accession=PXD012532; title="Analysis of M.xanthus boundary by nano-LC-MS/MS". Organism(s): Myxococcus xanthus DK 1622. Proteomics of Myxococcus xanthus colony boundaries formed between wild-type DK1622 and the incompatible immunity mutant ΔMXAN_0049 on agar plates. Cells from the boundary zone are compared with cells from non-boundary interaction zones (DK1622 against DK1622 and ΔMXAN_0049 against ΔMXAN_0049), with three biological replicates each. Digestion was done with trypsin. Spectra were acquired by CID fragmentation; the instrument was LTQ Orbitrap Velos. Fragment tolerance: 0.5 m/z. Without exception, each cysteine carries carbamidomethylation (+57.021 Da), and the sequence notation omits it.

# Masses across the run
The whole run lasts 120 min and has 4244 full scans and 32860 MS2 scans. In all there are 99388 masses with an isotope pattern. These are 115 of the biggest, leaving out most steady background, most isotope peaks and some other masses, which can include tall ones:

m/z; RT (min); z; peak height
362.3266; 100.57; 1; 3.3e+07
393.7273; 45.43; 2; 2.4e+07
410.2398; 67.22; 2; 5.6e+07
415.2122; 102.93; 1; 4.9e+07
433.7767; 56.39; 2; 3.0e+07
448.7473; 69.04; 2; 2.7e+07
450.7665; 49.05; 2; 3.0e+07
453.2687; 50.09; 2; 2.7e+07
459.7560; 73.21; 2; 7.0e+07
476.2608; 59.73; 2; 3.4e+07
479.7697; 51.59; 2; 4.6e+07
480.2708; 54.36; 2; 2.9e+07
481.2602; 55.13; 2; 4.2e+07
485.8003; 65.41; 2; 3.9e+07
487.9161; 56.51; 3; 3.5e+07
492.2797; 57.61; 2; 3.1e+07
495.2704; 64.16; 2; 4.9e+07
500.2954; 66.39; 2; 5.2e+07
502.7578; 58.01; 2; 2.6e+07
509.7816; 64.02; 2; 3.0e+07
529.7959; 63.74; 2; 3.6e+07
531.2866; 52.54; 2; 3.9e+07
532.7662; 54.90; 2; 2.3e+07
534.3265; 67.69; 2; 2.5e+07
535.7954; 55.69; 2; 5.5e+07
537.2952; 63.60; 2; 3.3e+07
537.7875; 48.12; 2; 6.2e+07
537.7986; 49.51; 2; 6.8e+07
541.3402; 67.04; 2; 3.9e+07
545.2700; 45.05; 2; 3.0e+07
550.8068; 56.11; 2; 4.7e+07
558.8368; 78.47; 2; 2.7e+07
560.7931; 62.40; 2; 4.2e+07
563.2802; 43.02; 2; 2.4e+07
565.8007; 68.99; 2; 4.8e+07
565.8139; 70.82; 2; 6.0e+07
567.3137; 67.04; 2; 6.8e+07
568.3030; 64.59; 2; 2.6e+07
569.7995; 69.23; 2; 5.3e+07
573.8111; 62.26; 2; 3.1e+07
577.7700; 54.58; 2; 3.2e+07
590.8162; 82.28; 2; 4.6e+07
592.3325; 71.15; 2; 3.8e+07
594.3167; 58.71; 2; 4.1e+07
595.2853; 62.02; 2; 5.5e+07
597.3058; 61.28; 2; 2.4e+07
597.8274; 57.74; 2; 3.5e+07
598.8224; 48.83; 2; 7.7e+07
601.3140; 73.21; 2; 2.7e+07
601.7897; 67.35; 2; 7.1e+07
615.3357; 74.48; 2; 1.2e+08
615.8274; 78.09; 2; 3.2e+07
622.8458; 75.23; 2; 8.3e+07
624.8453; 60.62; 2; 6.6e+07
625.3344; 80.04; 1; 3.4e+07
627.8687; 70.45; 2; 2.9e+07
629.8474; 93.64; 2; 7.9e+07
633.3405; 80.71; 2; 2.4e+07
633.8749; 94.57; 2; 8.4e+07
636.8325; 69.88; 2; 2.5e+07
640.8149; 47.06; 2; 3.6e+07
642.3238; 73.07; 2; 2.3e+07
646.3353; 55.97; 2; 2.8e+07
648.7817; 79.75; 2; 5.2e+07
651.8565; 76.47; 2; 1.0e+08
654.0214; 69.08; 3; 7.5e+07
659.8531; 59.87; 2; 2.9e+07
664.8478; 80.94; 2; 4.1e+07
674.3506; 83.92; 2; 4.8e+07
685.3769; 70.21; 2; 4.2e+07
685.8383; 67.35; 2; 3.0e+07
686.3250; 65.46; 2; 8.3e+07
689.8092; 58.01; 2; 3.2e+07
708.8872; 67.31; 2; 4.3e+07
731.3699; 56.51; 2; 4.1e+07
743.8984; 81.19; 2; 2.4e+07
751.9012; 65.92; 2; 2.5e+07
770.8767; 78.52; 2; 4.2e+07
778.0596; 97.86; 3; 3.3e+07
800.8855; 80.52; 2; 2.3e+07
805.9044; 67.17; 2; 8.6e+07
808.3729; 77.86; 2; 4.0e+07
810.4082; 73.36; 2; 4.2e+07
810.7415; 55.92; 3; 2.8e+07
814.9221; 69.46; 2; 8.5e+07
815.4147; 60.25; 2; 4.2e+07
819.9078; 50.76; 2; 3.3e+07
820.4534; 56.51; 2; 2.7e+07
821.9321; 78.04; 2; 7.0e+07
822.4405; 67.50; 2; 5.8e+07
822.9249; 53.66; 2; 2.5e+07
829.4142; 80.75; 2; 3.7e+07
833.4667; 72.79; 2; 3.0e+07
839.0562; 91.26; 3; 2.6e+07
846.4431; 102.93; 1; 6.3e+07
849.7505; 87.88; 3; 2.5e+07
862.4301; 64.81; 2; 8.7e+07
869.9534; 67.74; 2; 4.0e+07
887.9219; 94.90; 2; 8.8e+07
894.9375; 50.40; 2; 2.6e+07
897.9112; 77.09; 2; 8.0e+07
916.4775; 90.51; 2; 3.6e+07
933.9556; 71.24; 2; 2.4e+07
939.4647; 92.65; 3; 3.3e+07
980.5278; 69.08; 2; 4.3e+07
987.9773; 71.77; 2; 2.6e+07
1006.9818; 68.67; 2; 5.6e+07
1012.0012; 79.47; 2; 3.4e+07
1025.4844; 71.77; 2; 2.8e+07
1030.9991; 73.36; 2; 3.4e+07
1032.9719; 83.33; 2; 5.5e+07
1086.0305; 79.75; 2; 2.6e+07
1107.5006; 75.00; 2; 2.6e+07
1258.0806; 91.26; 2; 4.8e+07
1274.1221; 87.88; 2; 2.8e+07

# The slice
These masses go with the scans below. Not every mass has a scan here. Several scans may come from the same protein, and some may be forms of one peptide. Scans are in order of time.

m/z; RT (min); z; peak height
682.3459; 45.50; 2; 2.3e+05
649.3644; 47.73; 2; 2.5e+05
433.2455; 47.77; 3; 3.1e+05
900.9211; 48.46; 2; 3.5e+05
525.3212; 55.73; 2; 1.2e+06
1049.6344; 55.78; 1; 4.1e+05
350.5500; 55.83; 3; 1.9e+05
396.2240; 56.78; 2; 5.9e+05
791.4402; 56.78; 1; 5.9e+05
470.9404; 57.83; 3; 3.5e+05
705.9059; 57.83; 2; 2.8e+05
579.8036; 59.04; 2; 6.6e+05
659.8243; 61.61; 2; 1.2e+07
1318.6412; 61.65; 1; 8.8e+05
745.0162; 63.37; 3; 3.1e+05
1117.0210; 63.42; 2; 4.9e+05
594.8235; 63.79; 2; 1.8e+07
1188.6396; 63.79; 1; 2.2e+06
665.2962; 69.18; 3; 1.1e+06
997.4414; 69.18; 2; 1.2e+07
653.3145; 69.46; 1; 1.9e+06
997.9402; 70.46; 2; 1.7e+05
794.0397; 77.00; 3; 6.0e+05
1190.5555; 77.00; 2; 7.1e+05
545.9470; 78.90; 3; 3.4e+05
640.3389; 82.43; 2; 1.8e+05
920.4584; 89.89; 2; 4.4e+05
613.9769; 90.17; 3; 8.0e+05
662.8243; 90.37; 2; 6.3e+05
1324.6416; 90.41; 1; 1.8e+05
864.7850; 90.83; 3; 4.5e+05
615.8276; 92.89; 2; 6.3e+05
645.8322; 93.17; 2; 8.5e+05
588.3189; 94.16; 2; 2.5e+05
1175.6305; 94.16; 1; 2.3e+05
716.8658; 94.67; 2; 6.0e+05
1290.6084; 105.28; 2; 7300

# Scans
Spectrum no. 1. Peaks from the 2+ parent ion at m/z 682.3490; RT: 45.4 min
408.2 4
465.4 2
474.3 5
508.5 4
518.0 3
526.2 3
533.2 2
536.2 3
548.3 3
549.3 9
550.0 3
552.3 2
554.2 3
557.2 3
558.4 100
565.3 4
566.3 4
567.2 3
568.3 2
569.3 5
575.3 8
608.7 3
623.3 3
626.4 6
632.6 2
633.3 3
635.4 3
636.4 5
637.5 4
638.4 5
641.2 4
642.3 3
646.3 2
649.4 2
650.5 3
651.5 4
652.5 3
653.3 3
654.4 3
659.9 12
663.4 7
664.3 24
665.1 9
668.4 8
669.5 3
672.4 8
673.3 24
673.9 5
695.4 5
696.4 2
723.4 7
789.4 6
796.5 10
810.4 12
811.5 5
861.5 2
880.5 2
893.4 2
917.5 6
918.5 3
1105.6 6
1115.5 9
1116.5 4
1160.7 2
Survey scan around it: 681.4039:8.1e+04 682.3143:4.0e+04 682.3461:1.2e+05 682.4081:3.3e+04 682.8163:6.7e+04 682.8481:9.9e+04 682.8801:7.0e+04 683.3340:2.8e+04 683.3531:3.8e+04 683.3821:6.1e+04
Interpreted peaks: 549.3 -> y12-H2O²⁺, 557.2 -> b6-H2O, 558.4 -> y12²⁺, 575.3 -> b6, 673.3 -> prec-H2O²⁺, 789.4 -> y8, 861.5 -> b9, 917.5 -> y10, 918.5 -> y10+i, 1115.5 -> y12, 1116.5 -> y12+i, 1160.7 -> b12
ID: FTPTGAGTQVAEGK
Confidence in the match: confident
From: 3-oxoacid CoA-transferase family, subunit A (MXAN_3790, Q1D5V1)

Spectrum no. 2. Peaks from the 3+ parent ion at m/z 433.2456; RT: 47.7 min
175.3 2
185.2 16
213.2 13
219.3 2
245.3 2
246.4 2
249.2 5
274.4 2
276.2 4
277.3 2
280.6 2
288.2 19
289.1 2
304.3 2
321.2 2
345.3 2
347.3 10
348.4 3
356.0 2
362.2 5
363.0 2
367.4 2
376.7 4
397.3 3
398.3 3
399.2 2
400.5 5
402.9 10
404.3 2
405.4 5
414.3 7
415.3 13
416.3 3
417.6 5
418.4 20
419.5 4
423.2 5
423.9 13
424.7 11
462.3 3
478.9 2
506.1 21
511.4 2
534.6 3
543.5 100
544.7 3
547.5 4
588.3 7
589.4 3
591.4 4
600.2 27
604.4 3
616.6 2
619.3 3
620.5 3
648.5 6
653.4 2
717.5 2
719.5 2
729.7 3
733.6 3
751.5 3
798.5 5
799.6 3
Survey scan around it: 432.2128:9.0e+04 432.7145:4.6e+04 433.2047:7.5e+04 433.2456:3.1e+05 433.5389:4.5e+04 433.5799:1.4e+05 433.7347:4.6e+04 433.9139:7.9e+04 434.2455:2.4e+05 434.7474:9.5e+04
Interpreted peaks: 185.2 -> a2, 213.2 -> b2, 288.2 -> y2, 478.9 -> y9²⁺, 506.1 -> b10²⁺, 543.5 -> y10²⁺, 600.2 -> y11²⁺
ID: VLERPSGGVDIR
Confidence in the match: confident
From: DUF1302 domain-containing protein (MXAN_2659, Q1D8Z5)

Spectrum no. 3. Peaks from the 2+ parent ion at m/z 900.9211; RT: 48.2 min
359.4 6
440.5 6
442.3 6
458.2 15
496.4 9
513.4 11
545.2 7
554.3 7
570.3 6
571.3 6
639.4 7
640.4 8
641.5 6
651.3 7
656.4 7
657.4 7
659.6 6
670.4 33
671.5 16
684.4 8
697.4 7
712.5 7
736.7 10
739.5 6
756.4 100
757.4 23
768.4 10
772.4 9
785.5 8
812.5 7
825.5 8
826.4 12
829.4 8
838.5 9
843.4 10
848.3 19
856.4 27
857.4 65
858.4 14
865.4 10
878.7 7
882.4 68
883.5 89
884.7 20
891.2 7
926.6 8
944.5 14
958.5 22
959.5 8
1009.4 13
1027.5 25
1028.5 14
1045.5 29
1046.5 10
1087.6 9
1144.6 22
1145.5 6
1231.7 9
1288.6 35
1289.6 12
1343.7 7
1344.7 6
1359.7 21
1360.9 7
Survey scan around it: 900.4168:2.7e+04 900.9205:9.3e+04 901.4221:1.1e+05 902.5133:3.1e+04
Interpreted peaks: 442.3 -> b4, 458.2 -> y4, 513.4 -> b5, 545.2 -> y5, 570.3 -> b6, 639.4 -> b7-H2O, 640.4 -> b7-NH3, 657.4 -> b7, 697.4 -> b8-NH3, 739.5 -> y7-NH3, 756.4 -> y7, 757.4 -> y7+i, 825.5 -> b9-H2O, 826.4 -> b9-NH3, 843.4 -> b9, 857.4 -> y8, 858.4 -> y8+i, 944.5 -> b10, 958.5 -> y9, 959.5 -> y9+i, 1027.5 -> b11-H2O, 1045.5 -> b11, 1046.5 -> b11+i, 1087.6 -> y10, 1144.6 -> y11, 1145.5 -> y11+i, 1231.7 -> y12, 1288.6 -> y13, 1289.6 -> y13+i, 1343.7 -> b14, 1344.7 -> b14+i, 1359.7 -> y14
ID: DNVLAGSGETTPNSPDAR
Confidence in the match: confident
From: DUF1302 domain-containing protein (MXAN_2659, Q1D8Z5)

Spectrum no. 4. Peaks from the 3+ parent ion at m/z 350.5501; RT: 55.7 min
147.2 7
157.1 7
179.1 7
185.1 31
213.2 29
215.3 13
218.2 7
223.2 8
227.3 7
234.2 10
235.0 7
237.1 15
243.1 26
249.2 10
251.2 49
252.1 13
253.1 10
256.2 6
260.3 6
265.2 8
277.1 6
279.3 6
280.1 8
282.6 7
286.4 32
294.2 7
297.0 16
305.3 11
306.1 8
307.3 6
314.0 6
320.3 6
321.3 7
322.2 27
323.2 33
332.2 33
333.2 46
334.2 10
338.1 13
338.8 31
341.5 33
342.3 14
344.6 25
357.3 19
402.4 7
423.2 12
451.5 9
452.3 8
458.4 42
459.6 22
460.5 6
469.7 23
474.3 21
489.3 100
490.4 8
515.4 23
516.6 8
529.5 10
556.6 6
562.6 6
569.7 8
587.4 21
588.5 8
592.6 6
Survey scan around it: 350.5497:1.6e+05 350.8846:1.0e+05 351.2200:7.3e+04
Interpreted peaks: 147.2 -> y1, 251.2 -> b2, 260.3 -> y2, 294.2 -> y5²⁺, 297.0 -> b5²⁺, 322.2 -> a3, 332.2 -> b3-H2O, 357.3 -> y3, 458.4 -> y4, 587.4 -> y5, 588.5 -> y5+i
ID: LHVLETPLK
Confidence in the match: confident
From: 3-oxoacid CoA-transferase family, subunit A (MXAN_3790, Q1D5V1)

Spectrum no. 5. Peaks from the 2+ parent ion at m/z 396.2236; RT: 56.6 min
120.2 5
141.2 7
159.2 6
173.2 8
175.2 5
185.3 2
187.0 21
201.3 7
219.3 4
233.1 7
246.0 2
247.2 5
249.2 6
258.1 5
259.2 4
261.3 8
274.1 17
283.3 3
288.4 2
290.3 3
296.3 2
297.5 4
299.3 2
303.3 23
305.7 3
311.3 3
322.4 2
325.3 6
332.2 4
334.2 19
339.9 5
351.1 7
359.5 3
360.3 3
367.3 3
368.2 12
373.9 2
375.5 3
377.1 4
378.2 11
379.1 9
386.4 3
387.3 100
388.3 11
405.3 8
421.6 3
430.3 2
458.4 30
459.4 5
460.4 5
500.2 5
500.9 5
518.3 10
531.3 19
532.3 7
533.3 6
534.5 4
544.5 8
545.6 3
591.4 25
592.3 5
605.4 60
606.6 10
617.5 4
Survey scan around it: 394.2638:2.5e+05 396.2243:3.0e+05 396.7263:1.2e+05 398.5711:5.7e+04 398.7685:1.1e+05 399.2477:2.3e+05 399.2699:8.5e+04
Interpreted peaks: 159.2 -> a2, 175.2 -> y1, 187.0 -> b2, 274.1 -> y2, 303.3 -> y5²⁺, 334.2 -> b3, 405.3 -> b4, 458.4 -> y4, 459.4 -> y4+i, 500.2 -> b5-H2O, 518.3 -> b5, 605.4 -> y5, 606.6 -> y5+i
ID: ADFAIVR
Confidence in the match: confident
From: 3-oxoacid CoA-transferase family, subunit A (MXAN_3790, Q1D5V1)

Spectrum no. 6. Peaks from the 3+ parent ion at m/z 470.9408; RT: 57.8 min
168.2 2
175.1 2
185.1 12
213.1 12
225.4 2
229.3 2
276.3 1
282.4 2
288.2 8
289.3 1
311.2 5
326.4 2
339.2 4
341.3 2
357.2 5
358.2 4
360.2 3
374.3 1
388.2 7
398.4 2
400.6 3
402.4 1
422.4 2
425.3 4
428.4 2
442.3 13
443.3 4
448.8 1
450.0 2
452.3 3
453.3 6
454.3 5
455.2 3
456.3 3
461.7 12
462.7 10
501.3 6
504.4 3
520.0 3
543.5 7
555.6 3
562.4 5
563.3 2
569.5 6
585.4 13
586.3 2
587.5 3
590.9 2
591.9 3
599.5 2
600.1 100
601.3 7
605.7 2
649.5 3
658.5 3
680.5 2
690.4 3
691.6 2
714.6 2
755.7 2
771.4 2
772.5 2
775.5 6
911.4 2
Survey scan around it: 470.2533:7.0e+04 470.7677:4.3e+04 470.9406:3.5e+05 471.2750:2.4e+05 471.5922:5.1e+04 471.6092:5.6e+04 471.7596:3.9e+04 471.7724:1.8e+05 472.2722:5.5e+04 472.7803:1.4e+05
Against scan 2, the neutral mass is about 113.09 Da heavier. Recurring here: scan 2's y2 and y11²⁺. Shifted by that mass, divided by the ion's charge: scan 2's b10²⁺ to 562.4 (b11²⁺ here).
Interpreted peaks: 185.1 -> a2, 213.1 -> b2, 288.2 -> y2, 562.4 -> b11²⁺, 600.1 -> y11²⁺, 649.5 -> y12²⁺, 690.4 -> b6-H2O
ID: LVLERPSGGVDIR
Confidence in the match: confident
From: DUF1302 domain-containing protein (MXAN_2659, Q1D8Z5)

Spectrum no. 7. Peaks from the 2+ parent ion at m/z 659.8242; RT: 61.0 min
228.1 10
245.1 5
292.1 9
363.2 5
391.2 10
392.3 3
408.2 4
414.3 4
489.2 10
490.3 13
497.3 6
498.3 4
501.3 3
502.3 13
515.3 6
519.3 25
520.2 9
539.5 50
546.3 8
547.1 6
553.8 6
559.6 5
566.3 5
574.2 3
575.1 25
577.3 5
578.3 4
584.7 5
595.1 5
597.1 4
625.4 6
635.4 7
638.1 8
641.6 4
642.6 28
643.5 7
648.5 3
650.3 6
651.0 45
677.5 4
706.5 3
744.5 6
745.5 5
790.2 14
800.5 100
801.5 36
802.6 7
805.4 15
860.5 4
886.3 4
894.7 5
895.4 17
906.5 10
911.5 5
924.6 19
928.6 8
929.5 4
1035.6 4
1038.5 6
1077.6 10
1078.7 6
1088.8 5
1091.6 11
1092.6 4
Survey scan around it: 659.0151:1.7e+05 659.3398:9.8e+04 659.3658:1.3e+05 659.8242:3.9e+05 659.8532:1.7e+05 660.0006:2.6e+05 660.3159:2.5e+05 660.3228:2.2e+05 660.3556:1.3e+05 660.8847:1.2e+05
Interpreted peaks: 228.1 -> b2, 391.2 -> b3, 392.3 -> b3+i, 501.3 -> b4-H2O, 502.3 -> b4-NH3, 519.3 -> b4, 520.2 -> b4+i, 546.3 -> y9²⁺, 651.0 -> prec-H2O²⁺, 800.5 -> y7, 801.5 -> y7+i, 911.5 -> y8-NH3, 928.6 -> y8, 929.5 -> y8+i, 1091.6 -> y9, 1092.6 -> y9+i
ID: LNYQPPGWSEK
Confidence in the match: probable
From: DUF1302 domain-containing protein (MXAN_2659, Q1D8Z5)

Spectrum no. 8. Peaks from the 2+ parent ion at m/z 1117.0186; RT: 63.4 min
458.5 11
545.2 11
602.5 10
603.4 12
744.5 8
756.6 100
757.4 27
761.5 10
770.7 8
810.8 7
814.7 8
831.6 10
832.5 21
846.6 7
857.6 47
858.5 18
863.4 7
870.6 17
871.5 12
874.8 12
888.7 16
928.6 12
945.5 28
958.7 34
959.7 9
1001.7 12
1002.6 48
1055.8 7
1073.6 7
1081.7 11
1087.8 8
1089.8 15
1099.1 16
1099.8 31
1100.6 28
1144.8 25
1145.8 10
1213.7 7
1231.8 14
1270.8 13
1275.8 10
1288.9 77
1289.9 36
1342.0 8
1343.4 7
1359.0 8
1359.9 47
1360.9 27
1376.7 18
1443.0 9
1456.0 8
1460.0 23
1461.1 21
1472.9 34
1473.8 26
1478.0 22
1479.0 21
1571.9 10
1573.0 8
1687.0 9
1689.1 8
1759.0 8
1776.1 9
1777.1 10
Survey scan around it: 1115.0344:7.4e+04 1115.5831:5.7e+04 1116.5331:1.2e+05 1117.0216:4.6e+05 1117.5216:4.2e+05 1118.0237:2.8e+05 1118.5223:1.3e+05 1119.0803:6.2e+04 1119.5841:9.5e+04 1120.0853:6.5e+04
Compared with scan 3, this peptide measures about 432.19 Da heavier. The peaks in common include scan 3's y7, y8, y9, y10, y11, y12, y13 and y14. Moved by the same mass: that scan's b4 to 874.8 (b8 here), b5 to 945.5 (b9 here), b6 to 1002.6 (b10 here), b7 to 1089.8 (b11 here), b9 to 1275.8 (b13 here).
Interpreted peaks: 458.5 -> y4, 744.5 -> b7-NH3, 756.6 -> y7, 757.4 -> y7+i, 761.5 -> b7, 846.6 -> a8, 857.6 -> y8, 858.5 -> y8+i, 874.8 -> b8, 928.6 -> b9-NH3, 945.5 -> b9, 958.7 -> y9, 959.7 -> y9+i, 1002.6 -> b10, 1087.8 -> y10, 1089.8 -> b11, 1144.8 -> y11, 1145.8 -> y11+i, 1213.7 -> y12-H2O, 1231.8 -> y12, 1270.8 -> y13-H2O, 1275.8 -> b13, 1288.9 -> y13, 1289.9 -> y13+i, 1342.0 -> y14-H2O, 1359.0 -> b14-H2O, 1359.9 -> y14, 1360.9 -> y14+i, 1376.7 -> b14, 1456.0 -> y15-NH3, 1472.9 -> y15, 1473.8 -> y15+i, 1478.0 -> b15, 1479.0 -> b15+i, 1571.9 -> y16, 1573.0 -> y16+i, 1689.1 -> b17, 1759.0 -> b18-NH3, 1776.1 -> b18, 1777.1 -> b18+i
ID: VFADDNVLAGSGETTPNSPDAR
Confidence in the match: confident
From: DUF1302 domain-containing protein (MXAN_2659, Q1D8Z5)

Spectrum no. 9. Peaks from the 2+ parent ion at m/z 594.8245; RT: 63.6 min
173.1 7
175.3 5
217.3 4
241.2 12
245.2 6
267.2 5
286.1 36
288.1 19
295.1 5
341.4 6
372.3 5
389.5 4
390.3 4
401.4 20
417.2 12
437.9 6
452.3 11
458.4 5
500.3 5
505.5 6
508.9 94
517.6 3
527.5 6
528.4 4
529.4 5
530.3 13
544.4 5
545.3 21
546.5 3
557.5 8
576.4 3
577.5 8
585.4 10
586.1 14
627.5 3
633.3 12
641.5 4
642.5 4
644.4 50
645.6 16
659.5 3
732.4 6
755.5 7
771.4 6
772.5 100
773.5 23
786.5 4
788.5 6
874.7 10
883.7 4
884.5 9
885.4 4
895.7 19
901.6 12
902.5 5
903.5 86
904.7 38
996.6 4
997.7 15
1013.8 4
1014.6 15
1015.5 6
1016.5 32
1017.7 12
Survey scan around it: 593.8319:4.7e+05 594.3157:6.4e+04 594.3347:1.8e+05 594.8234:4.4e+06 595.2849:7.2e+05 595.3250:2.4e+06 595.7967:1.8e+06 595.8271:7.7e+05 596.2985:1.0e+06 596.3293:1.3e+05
Interpreted peaks: 173.1 -> b2, 175.3 -> y1, 286.1 -> b3, 288.1 -> y2, 401.4 -> y3, 417.2 -> b4, 452.3 -> y7²⁺, 508.9 -> y8²⁺, 530.3 -> y4, 544.4 -> y9²⁺, 545.3 -> b5, 546.5 -> b5+i, 586.1 -> prec-H2O²⁺, 644.4 -> y5, 771.4 -> b7-NH3, 772.5 -> y6, 773.5 -> y6+i, 884.5 -> b8-NH3, 901.6 -> b8, 902.5 -> b8+i, 903.5 -> y7, 904.7 -> y7+i, 996.6 -> b9-H2O, 1014.6 -> b9, 1015.5 -> b9+i, 1016.5 -> y8, 1017.7 -> y8+i
ID: TALMQNELIR
Confidence in the match: confident
From: DUF1302 domain-containing protein (MXAN_2659, Q1D8Z5)

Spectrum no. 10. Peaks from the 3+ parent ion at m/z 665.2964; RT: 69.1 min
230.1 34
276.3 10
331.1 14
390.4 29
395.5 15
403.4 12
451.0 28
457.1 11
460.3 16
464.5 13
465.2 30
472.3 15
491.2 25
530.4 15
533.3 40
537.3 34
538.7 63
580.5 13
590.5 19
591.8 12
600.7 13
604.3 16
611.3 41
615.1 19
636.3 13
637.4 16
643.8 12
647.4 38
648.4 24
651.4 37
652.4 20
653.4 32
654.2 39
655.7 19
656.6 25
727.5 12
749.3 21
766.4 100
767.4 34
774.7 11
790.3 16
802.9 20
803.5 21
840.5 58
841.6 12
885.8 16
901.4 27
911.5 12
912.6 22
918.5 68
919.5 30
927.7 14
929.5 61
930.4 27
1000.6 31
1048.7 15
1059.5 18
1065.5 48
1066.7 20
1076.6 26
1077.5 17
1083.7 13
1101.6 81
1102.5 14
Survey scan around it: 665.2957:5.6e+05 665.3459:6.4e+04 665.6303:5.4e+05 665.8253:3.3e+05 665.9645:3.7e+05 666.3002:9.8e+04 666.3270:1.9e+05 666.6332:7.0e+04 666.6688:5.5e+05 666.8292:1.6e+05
Interpreted peaks: 276.3 -> y2 or b3, 390.4 -> y3, 451.0 -> b9-H2O²⁺, 465.2 -> y7²⁺, 533.3 -> b10²⁺, 537.3 -> y4, 538.7 -> y8²⁺, 615.1 -> b11²⁺, 651.4 -> y5, 652.4 -> y5+i, 653.4 -> y10²⁺, 766.4 -> y6, 767.4 -> y6+i, 774.7 -> y12²⁺, 790.3 -> b8, 802.9 -> b14²⁺, 911.5 -> y7-H2O, 918.5 -> b9, 919.5 -> b9+i, 929.5 -> y7, 930.4 -> y7+i, 1065.5 -> b10, 1066.7 -> b10+i, 1076.6 -> y8, 1077.5 -> y8+i
ID: FGAGNQNTQFYDNFNTR
Confidence in the match: confident
From: DUF1302 domain-containing protein (MXAN_2659, Q1D8Z5)

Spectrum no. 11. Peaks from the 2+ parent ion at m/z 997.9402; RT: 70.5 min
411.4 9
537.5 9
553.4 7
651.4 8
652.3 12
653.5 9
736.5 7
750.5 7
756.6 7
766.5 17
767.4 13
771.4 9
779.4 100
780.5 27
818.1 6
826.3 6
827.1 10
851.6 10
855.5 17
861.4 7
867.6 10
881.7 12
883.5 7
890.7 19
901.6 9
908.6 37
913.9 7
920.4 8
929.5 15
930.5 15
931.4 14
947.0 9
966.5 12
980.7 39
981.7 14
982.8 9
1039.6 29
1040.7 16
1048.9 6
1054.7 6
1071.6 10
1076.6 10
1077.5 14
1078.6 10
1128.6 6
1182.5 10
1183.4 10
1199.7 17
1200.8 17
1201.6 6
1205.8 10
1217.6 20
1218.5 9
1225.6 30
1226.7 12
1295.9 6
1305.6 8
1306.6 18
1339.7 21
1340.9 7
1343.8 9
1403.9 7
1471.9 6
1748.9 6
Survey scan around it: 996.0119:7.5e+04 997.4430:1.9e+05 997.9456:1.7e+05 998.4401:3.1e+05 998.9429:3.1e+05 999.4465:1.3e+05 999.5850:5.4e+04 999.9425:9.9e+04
Interpreted peaks: 537.5 -> y4, 652.3 -> y5, 750.5 -> y6-NH3, 767.4 -> y6, 930.5 -> y7, 1077.5 -> y8, 1078.6 -> y8+i, 1306.6 -> y10, 1343.8 -> b12
ID: FGAGNQNTQFYDN[Deamidated]FNTR
Confidence in the match: likely
Runners-up: FGAGNQNTQFYDNFN[Deamidated]TR [unlikely]
From: DUF1302 domain-containing protein (MXAN_2659, Q1D8Z5)

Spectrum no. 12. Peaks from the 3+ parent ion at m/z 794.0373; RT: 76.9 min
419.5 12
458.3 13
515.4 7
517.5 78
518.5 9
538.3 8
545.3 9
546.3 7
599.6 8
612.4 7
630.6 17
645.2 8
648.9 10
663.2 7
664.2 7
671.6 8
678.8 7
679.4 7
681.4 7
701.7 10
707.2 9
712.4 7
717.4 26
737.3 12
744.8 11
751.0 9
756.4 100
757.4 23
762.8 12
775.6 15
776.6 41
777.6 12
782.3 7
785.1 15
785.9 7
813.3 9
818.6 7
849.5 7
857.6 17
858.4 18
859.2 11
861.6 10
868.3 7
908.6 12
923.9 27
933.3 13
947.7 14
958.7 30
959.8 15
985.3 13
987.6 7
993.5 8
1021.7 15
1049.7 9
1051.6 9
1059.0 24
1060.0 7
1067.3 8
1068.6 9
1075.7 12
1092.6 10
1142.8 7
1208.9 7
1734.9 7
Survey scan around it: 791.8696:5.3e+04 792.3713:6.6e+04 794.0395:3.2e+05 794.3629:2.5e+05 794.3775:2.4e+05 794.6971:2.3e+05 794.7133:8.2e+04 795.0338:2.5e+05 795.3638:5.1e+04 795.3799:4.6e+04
Compared with scan 8, the neutral mass is about 147.07 Da heavier. Recurring here: scan 8's y4, y7, y8 and y9. Shifted by that mass: scan 8's b7 to 908.6 (b8 here), b8 to 1021.7 (b9 here), b9 to 1092.6 (b10 here).
Interpreted peaks: 458.3 -> y4, 545.3 -> y5, 645.2 -> y13²⁺, 671.6 -> y14-H2O²⁺, 737.3 -> y15²⁺, 756.4 -> y7, 757.4 -> y7+i, 762.8 -> b15²⁺, 813.3 -> b16²⁺, 857.6 -> y8, 861.6 -> b17²⁺, 908.6 -> b8, 958.7 -> y9, 959.8 -> y9+i, 985.3 -> y20-H2O²⁺, 1021.7 -> b9, 1075.7 -> b10-NH3, 1092.6 -> b10
ID: FVFADDNVLAGSGETTPNSPDAR
Confidence in the match: confident
From: DUF1302 domain-containing protein (MXAN_2659, Q1D8Z5)

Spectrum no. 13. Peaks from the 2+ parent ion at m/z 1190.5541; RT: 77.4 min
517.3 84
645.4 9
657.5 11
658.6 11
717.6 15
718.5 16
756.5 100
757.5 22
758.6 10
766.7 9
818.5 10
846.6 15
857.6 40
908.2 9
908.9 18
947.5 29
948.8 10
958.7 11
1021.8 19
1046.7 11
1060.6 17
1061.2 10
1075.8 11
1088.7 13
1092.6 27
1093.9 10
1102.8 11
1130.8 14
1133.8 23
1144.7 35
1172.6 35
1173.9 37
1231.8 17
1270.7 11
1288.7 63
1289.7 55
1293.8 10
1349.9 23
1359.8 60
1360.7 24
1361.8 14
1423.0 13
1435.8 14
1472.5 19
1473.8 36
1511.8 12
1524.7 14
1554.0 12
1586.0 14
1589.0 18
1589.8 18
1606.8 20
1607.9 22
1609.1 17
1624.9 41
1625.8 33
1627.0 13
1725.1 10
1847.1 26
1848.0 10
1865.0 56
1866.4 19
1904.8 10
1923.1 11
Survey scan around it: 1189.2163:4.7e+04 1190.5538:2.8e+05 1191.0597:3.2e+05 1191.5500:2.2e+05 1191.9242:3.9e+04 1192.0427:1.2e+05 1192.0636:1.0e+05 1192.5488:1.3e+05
The same neutral mass as scan 12, in a different charge state and at about the same time. Recurring here: scan 12's b10, y7 and y8.
Interpreted peaks: 756.5 -> y7, 757.5 -> y7+i, 857.6 -> y8, 958.7 -> y9 or y19²⁺, 1092.6 -> b10, 1144.7 -> y11, 1231.8 -> y12, 1270.7 -> y13-H2O, 1288.7 -> y13, 1289.7 -> y13+i, 1293.8 -> b13, 1359.8 -> y14, 1360.7 -> y14+i, 1606.8 -> b16-H2O, 1624.9 -> b16, 1625.8 -> b16+i, 1923.1 -> b19
ID: FVFADDNVLAGSGETTPNSPDAR
Confidence in the match: probable
From: DUF1302 domain-containing protein (MXAN_2659, Q1D8Z5)

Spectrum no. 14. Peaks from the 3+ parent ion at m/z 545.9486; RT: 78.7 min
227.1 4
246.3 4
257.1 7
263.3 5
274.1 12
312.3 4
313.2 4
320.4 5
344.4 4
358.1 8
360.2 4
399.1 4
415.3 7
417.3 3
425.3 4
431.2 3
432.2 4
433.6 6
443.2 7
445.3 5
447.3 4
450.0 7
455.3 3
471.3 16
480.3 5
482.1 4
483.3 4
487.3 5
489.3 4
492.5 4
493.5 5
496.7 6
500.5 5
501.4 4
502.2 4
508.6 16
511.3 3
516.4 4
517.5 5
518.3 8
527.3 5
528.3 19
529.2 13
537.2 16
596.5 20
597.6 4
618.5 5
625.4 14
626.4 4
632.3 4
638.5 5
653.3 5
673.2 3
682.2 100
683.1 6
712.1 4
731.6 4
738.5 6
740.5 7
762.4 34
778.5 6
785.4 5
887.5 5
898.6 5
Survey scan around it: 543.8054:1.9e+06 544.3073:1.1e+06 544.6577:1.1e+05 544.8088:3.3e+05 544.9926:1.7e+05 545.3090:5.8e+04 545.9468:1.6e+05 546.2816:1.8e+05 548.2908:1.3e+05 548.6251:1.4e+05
Interpreted peaks: 274.1 -> b2, 312.3 -> y2, 425.3 -> y3, 445.3 -> b4, 508.6 -> y13³⁺, 596.5 -> y10²⁺, 625.4 -> y5, 626.4 -> y5+i, 682.2 -> y12²⁺, 738.5 -> y6, 762.4 -> y13²⁺, 785.4 -> b7, 898.6 -> b8
ID: LCGNPENLIEALHR
Confidence in the match: confident
From: 3-oxoacid CoA-transferase family, subunit A (MXAN_3790, Q1D5V1)

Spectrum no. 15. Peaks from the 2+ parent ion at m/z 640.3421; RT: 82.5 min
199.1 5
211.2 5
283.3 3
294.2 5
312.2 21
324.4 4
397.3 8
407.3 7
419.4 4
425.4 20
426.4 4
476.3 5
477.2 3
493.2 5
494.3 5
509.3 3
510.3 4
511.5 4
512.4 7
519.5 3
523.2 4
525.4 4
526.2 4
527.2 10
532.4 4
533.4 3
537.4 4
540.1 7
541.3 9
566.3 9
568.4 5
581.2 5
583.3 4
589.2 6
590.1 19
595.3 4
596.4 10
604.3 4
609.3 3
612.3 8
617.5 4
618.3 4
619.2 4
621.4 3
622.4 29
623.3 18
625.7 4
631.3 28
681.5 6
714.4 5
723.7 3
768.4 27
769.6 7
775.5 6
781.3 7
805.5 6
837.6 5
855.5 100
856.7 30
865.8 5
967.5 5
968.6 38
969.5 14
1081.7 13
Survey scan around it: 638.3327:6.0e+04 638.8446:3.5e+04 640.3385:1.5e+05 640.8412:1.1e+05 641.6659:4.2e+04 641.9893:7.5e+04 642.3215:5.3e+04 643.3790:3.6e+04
Interpreted peaks: 294.2 -> b3-H2O, 312.2 -> b3, 397.3 -> a4, 407.3 -> b4-H2O, 419.4 -> y3, 425.4 -> b4, 426.4 -> b4+i, 494.3 -> b5-H2O, 512.4 -> b5, 541.3 -> y9²⁺, 566.3 -> y4, 590.1 -> y10²⁺, 631.3 -> prec-H2O²⁺, 681.5 -> y5, 714.4 -> b7, 768.4 -> y6, 855.5 -> y7, 856.7 -> y7+i, 968.6 -> y8, 969.5 -> y8+i, 1081.7 -> y9
ID: TPLLSSDFIMR
Confidence in the match: confident
From: HPr kinase/phosphorylase (hprK, Q1CY36)

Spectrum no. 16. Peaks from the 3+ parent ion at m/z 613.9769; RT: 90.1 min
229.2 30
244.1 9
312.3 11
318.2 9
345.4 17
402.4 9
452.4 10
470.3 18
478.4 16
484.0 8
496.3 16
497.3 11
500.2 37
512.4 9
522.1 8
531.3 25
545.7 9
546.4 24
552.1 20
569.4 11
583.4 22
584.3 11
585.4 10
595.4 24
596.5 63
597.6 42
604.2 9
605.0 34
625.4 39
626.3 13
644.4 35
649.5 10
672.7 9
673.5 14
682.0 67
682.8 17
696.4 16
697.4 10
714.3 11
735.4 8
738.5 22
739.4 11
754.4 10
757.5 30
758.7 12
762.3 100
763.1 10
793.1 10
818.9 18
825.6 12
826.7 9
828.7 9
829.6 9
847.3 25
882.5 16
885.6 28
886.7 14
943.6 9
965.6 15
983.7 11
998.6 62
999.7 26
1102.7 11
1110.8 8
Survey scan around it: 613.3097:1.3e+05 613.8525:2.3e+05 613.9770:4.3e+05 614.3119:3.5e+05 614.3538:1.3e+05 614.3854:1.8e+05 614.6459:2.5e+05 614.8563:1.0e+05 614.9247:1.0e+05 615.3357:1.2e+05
Against scan 14, the neutral mass is about 204.08 Da heavier. The peaks in common include that scan's y2, y5, y6, y10²⁺, y12²⁺ and y13²⁺. Shifted by that mass: that scan's b4 to 649.5 (b6 here).
Interpreted peaks: 312.3 -> y2, 318.2 -> b3, 478.4 -> b4 or y4-H2O, 496.3 -> y4, 552.1 -> b10²⁺, 596.5 -> y10²⁺, 625.4 -> y5, 626.3 -> y5+i, 644.4 -> y11-H2O²⁺, 649.5 -> b6, 682.0 -> y12²⁺, 738.5 -> y6, 739.4 -> y6+i, 762.3 -> y13²⁺, 818.9 -> y14²⁺, 847.3 -> y15²⁺, 965.6 -> y8
ID: FGLCGNPENLIEALHR
Confidence in the match: confident
From: 3-oxoacid CoA-transferase family, subunit A (MXAN_3790, Q1D5V1)

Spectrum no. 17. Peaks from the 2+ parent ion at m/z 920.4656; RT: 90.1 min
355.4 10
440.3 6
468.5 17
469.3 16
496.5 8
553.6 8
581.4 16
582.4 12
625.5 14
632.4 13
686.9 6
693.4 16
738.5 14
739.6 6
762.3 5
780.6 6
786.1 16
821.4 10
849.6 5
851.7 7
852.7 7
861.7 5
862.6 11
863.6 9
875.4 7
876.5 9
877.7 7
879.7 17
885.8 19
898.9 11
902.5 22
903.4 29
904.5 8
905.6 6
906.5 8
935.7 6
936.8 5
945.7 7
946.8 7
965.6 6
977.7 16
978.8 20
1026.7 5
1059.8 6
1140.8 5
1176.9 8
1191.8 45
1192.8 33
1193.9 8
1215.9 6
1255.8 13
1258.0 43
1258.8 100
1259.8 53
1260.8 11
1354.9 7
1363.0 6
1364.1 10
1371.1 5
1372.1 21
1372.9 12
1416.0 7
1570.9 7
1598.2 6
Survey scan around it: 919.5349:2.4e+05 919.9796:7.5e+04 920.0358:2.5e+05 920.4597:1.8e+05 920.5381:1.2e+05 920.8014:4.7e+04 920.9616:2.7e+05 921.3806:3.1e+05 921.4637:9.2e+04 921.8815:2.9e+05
The same neutral mass as scan 16, in a different charge state and at about the same time. Shared peaks include that scan's y4, y5, y6, y8 and y13²⁺.
Interpreted peaks: 496.5 -> y4, 625.5 -> y5, 632.4 -> b6-NH3, 738.5 -> y6, 739.6 -> y6+i, 762.3 -> y13²⁺, 851.7 -> y7, 875.4 -> b8, 965.6 -> y8, 1191.8 -> y10, 1192.8 -> y10+i, 1215.9 -> b11, 1363.0 -> y12
ID: FGLCGNPENLIEALHR
Confidence in the match: probable
From: 3-oxoacid CoA-transferase family, subunit A (MXAN_3790, Q1D5V1)

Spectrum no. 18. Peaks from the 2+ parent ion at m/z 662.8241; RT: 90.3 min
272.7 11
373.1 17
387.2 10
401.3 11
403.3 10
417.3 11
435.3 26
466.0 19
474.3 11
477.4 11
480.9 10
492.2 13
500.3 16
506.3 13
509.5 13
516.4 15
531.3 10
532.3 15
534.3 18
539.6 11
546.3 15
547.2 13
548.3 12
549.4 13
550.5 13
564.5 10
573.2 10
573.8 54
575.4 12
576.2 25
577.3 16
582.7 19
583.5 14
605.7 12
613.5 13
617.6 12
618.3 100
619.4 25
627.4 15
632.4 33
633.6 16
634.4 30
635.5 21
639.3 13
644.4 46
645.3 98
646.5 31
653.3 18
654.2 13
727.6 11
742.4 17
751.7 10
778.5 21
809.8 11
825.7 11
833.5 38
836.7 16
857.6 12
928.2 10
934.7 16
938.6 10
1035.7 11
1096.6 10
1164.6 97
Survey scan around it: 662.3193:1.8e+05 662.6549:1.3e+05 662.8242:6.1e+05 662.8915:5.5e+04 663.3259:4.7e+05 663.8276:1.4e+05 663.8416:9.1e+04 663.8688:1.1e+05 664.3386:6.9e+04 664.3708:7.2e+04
Interpreted peaks: 387.2 -> b4, 474.3 -> y5-H2O, 492.2 -> y5, 506.3 -> a5, 516.4 -> b5-H2O, 534.3 -> b5, 645.3 -> b6-H2O, 646.5 -> b6-H2O+i, 833.5 -> b8, 938.6 -> y9, 1035.7 -> b10, 1164.6 -> b11
ID: APAFFEGLTTEAA
Confidence in the match: confident
From: DUF1302 domain-containing protein (MXAN_2659, Q1D8Z5)

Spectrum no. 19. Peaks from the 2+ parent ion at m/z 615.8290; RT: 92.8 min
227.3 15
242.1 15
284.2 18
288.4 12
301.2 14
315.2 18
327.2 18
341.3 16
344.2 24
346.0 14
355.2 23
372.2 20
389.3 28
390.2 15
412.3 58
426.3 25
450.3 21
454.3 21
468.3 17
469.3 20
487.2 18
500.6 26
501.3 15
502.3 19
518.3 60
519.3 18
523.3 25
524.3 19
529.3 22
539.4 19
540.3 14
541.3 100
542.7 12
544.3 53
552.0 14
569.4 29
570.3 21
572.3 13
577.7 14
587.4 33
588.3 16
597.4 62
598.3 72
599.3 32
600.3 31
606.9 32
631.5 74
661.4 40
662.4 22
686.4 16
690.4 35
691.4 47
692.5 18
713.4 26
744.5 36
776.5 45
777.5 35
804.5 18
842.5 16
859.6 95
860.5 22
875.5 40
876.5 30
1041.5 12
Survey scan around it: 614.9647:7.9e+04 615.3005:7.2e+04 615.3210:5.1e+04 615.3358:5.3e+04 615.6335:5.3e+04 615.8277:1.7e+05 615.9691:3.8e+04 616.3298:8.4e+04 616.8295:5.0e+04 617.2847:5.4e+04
Interpreted peaks: 288.4 -> y2, 344.2 -> a4, 372.2 -> b4, 389.3 -> y3, 469.3 -> b5-H2O, 487.2 -> b5, 501.3 -> y4-NH3, 518.3 -> y4, 519.3 -> y4+i, 523.3 -> y8²⁺, 552.0 -> y9²⁺, 587.4 -> y10²⁺, 606.9 -> prec-H2O²⁺, 631.5 -> y5, 713.4 -> b7, 744.5 -> y6, 842.5 -> b8, 859.6 -> y7, 860.5 -> y7+i
ID: GAGWDILETLR
Confidence in the match: confident
From: DUF1302 domain-containing protein (MXAN_2659, Q1D8Z5)

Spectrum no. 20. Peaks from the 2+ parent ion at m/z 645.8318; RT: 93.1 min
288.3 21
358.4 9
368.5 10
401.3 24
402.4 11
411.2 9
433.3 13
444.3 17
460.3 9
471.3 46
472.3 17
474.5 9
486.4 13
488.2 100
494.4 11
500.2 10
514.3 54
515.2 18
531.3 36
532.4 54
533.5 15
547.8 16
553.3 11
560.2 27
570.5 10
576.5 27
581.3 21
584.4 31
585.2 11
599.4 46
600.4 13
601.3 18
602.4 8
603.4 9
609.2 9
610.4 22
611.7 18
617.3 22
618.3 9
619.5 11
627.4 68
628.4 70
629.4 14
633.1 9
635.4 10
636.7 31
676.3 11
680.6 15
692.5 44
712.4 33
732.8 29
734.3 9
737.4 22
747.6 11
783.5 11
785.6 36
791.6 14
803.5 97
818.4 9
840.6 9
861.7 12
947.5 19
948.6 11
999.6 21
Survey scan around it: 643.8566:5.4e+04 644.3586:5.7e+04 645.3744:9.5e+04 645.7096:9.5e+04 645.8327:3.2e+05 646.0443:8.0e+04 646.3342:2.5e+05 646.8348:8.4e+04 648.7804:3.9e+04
Interpreted peaks: 488.2 -> y5, 500.2 -> b5, 599.4 -> b6, 600.4 -> b6+i, 617.3 -> y6-H2O, 618.3 -> y6-H2O+i, 635.4 -> y6, 636.7 -> prec-H2O²⁺, 692.5 -> y7, 803.5 -> b8, 999.6 -> b10
ID: EGISLVGFPVSAD
Confidence in the match: likely
From: DUF1302 domain-containing protein (MXAN_2659, Q1D8Z5), if the peptide is right

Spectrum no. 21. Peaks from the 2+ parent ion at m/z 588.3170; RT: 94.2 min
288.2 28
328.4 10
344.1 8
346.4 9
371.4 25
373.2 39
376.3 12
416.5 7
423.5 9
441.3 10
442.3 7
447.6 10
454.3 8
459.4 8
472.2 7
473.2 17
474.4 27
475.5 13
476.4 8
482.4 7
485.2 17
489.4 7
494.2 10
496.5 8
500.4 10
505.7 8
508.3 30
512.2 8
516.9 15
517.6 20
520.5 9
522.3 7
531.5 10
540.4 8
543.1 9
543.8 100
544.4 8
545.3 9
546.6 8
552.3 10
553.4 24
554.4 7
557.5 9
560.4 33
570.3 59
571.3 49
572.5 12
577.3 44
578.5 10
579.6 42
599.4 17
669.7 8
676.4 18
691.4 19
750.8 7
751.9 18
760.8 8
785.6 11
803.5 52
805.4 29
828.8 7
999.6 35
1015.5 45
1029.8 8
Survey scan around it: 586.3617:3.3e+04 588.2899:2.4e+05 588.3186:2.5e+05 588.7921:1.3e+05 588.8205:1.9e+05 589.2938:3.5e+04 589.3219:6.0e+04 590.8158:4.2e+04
Interpreted peaks: 373.2 -> y4, 472.2 -> a5, 482.4 -> b5-H2O, 500.4 -> b5, 520.5 -> y5, 577.3 -> y6, 579.6 -> prec-H2O²⁺, 599.4 -> b6, 676.4 -> y7, 803.5 -> b8, 999.6 -> b10
ID: EGISLVGFPVSA
Confidence in the match: probable
From: DUF1302 domain-containing protein (MXAN_2659, Q1D8Z5)

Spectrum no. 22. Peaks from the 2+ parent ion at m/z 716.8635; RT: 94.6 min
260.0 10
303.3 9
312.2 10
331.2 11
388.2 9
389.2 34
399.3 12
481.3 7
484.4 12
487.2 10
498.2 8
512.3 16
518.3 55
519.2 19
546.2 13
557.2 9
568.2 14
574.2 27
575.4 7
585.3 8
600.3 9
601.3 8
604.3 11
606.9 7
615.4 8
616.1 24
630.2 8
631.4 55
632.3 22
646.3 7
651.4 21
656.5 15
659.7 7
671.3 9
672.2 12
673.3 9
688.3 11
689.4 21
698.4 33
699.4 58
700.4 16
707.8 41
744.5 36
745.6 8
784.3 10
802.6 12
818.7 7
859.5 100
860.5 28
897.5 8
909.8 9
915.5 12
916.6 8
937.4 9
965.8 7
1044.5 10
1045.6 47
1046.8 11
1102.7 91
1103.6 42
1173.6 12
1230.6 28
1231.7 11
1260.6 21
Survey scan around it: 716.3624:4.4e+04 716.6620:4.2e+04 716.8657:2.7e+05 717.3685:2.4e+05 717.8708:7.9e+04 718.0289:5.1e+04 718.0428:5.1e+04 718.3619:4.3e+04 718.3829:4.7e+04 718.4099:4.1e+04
Relative to scan 19, this peptide measures about 202.07 Da heavier. The peaks in common include scan 19's y3, y4, y5, y6 and y7. Shifted by that mass: that scan's b4 to 574.2 (b6 here), b5 to 689.4 (b7 here), b7 to 915.5 (b9 here), b8 to 1044.5 (b10 here).
Interpreted peaks: 260.0 -> b3, 331.2 -> b4, 388.2 -> b5, 389.2 -> y3, 518.3 -> y4, 519.2 -> y4+i, 546.2 -> a6, 574.2 -> b6, 575.4 -> b6+i, 606.9 -> y11-H2O²⁺, 616.1 -> y11²⁺, 631.4 -> y5, 632.3 -> y5+i, 651.4 -> y12²⁺, 671.3 -> b7-H2O, 689.4 -> b7, 707.8 -> prec-H2O²⁺, 744.5 -> y6, 745.6 -> y6+i, 784.3 -> b8-H2O, 859.5 -> y7, 860.5 -> y7+i, 897.5 -> b9-H2O, 915.5 -> b9, 916.6 -> b9+i, 1044.5 -> b10, 1045.6 -> y8, 1102.7 -> y9, 1103.6 -> y9+i, 1173.6 -> y10, 1230.6 -> y11, 1231.7 -> y11+i
ID: MAGAGWDILETLR
Confidence in the match: confident
From: DUF1302 domain-containing protein (MXAN_2659, Q1D8Z5)

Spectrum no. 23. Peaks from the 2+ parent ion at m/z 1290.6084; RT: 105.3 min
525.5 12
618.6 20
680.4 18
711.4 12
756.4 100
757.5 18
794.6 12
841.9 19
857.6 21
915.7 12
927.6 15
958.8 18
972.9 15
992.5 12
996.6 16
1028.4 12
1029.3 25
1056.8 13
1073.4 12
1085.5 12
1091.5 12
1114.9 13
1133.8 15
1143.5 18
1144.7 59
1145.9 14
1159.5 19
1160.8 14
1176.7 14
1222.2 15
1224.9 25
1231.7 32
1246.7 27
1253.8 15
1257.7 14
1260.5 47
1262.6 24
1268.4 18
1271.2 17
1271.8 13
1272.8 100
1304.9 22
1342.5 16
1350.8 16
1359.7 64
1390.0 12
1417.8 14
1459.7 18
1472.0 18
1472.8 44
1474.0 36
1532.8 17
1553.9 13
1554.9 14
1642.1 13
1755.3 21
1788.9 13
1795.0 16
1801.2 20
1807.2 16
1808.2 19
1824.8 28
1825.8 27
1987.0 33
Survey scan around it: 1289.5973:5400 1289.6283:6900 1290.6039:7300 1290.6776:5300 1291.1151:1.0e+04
Compared with scan 13, this peptide measures about 200.11 Da heavier. Recurring here: that scan's y7, y8, y11, y12 and y14.
Interpreted peaks: 680.4 -> y14²⁺, 756.4 -> y7, 757.5 -> y7+i, 857.6 -> y8, 958.8 -> y9 or y19²⁺, 992.5 -> b9-NH3, 1091.5 -> b10-NH3, 1144.7 -> y11, 1145.9 -> y11+i, 1231.7 -> y12, 1359.7 -> y14, 1472.8 -> y15, 1474.0 -> y15+i, 1553.9 -> y16-H2O, 1554.9 -> y16-NH3, 1801.2 -> y18, 1987.0 -> y20
ID: LSFVFADDNVLAGSGETTPNSPDAR
Confidence in the match: probable
From: DUF1302 domain-containing protein (MXAN_2659, Q1D8Z5)

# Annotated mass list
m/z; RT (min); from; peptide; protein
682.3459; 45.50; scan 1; FTPTGAGTQVAEGK; 3-oxoacid CoA-transferase family, subunit A (Q1D5V1)
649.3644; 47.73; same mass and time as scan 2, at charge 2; VLERPSGGVDIR; DUF1302 domain-containing protein (Q1D8Z5)
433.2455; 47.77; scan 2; VLERPSGGVDIR; DUF1302 domain-containing protein (Q1D8Z5)
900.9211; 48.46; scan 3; DNVLAGSGETTPNSPDAR; DUF1302 domain-containing protein (Q1D8Z5)
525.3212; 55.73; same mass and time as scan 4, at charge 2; LHVLETPLK; 3-oxoacid CoA-transferase family, subunit A (Q1D5V1)
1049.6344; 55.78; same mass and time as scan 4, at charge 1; LHVLETPLK; 3-oxoacid CoA-transferase family, subunit A (Q1D5V1)
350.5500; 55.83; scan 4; LHVLETPLK; 3-oxoacid CoA-transferase family, subunit A (Q1D5V1)
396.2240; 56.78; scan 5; ADFAIVR; 3-oxoacid CoA-transferase family, subunit A (Q1D5V1)
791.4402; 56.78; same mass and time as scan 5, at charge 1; ADFAIVR; 3-oxoacid CoA-transferase family, subunit A (Q1D5V1)
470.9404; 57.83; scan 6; LVLERPSGGVDIR; DUF1302 domain-containing protein (Q1D8Z5)
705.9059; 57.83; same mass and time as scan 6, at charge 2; LVLERPSGGVDIR; DUF1302 domain-containing protein (Q1D8Z5)
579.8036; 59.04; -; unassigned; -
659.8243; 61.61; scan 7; LNYQPPGWSEK; DUF1302 domain-containing protein (Q1D8Z5)
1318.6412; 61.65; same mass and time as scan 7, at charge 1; LNYQPPGWSEK; DUF1302 domain-containing protein (Q1D8Z5)
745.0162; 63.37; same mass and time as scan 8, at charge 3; VFADDNVLAGSGETTPNSPDAR; DUF1302 domain-containing protein (Q1D8Z5)
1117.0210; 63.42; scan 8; VFADDNVLAGSGETTPNSPDAR; DUF1302 domain-containing protein (Q1D8Z5)
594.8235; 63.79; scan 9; TALMQNELIR; DUF1302 domain-containing protein (Q1D8Z5)
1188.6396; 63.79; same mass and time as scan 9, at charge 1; TALMQNELIR; DUF1302 domain-containing protein (Q1D8Z5)
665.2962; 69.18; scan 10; FGAGNQNTQFYDNFNTR; DUF1302 domain-containing protein (Q1D8Z5)
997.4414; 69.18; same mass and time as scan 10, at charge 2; FGAGNQNTQFYDNFNTR; DUF1302 domain-containing protein (Q1D8Z5)
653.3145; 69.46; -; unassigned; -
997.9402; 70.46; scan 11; FGAGNQNTQFYDN[Deamidated]FNTR (site uncertain); DUF1302 domain-containing protein (Q1D8Z5)
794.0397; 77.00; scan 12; FVFADDNVLAGSGETTPNSPDAR; DUF1302 domain-containing protein (Q1D8Z5)
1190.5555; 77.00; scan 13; FVFADDNVLAGSGETTPNSPDAR; DUF1302 domain-containing protein (Q1D8Z5)
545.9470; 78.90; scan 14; LCGNPENLIEALHR; 3-oxoacid CoA-transferase family, subunit A (Q1D5V1)
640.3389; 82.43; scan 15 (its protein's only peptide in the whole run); TPLLSSDFIMR; hprK (rests on one peptide)
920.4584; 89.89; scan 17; FGLCGNPENLIEALHR; 3-oxoacid CoA-transferase family, subunit A (Q1D5V1)
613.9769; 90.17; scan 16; FGLCGNPENLIEALHR; 3-oxoacid CoA-transferase family, subunit A (Q1D5V1)
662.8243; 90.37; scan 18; APAFFEGLTTEAA; DUF1302 domain-containing protein (Q1D8Z5)
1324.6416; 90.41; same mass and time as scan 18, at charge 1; APAFFEGLTTEAA; DUF1302 domain-containing protein (Q1D8Z5)
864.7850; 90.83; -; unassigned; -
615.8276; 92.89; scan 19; GAGWDILETLR; DUF1302 domain-containing protein (Q1D8Z5)
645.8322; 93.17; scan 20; EGISLVGFPVSAD (uncertain); DUF1302 domain-containing protein (Q1D8Z5), if the peptide is right
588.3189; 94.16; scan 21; EGISLVGFPVSA; DUF1302 domain-containing protein (Q1D8Z5)
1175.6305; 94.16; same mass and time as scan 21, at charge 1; EGISLVGFPVSA; DUF1302 domain-containing protein (Q1D8Z5)
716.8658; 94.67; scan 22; MAGAGWDILETLR; DUF1302 domain-containing protein (Q1D8Z5)
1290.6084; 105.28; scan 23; LSFVFADDNVLAGSGETTPNSPDAR; DUF1302 domain-containing protein (Q1D8Z5)

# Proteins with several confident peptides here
- Scans 1, 4, 5, 14, 16 and 17: 5 peptides of 3-oxoacid CoA-transferase family, subunit A (MXAN_3790, Q1D5V1). These scans cover residues 26-41, 118-131 and 140-155 of its 232 residues.
- Scans 2, 3, 6, 7, 8, 9, 10, 11, 12, 13, 18, 19, 21, 22 and 23: 13 peptides of DUF1302 domain-containing protein (MXAN_2659, Q1D8Z5). These scans cover residues 29-70, 86-98, 102-114, 122-144, 192-201 and 210-222 of its 511 residues. Scan 20 may belong here too.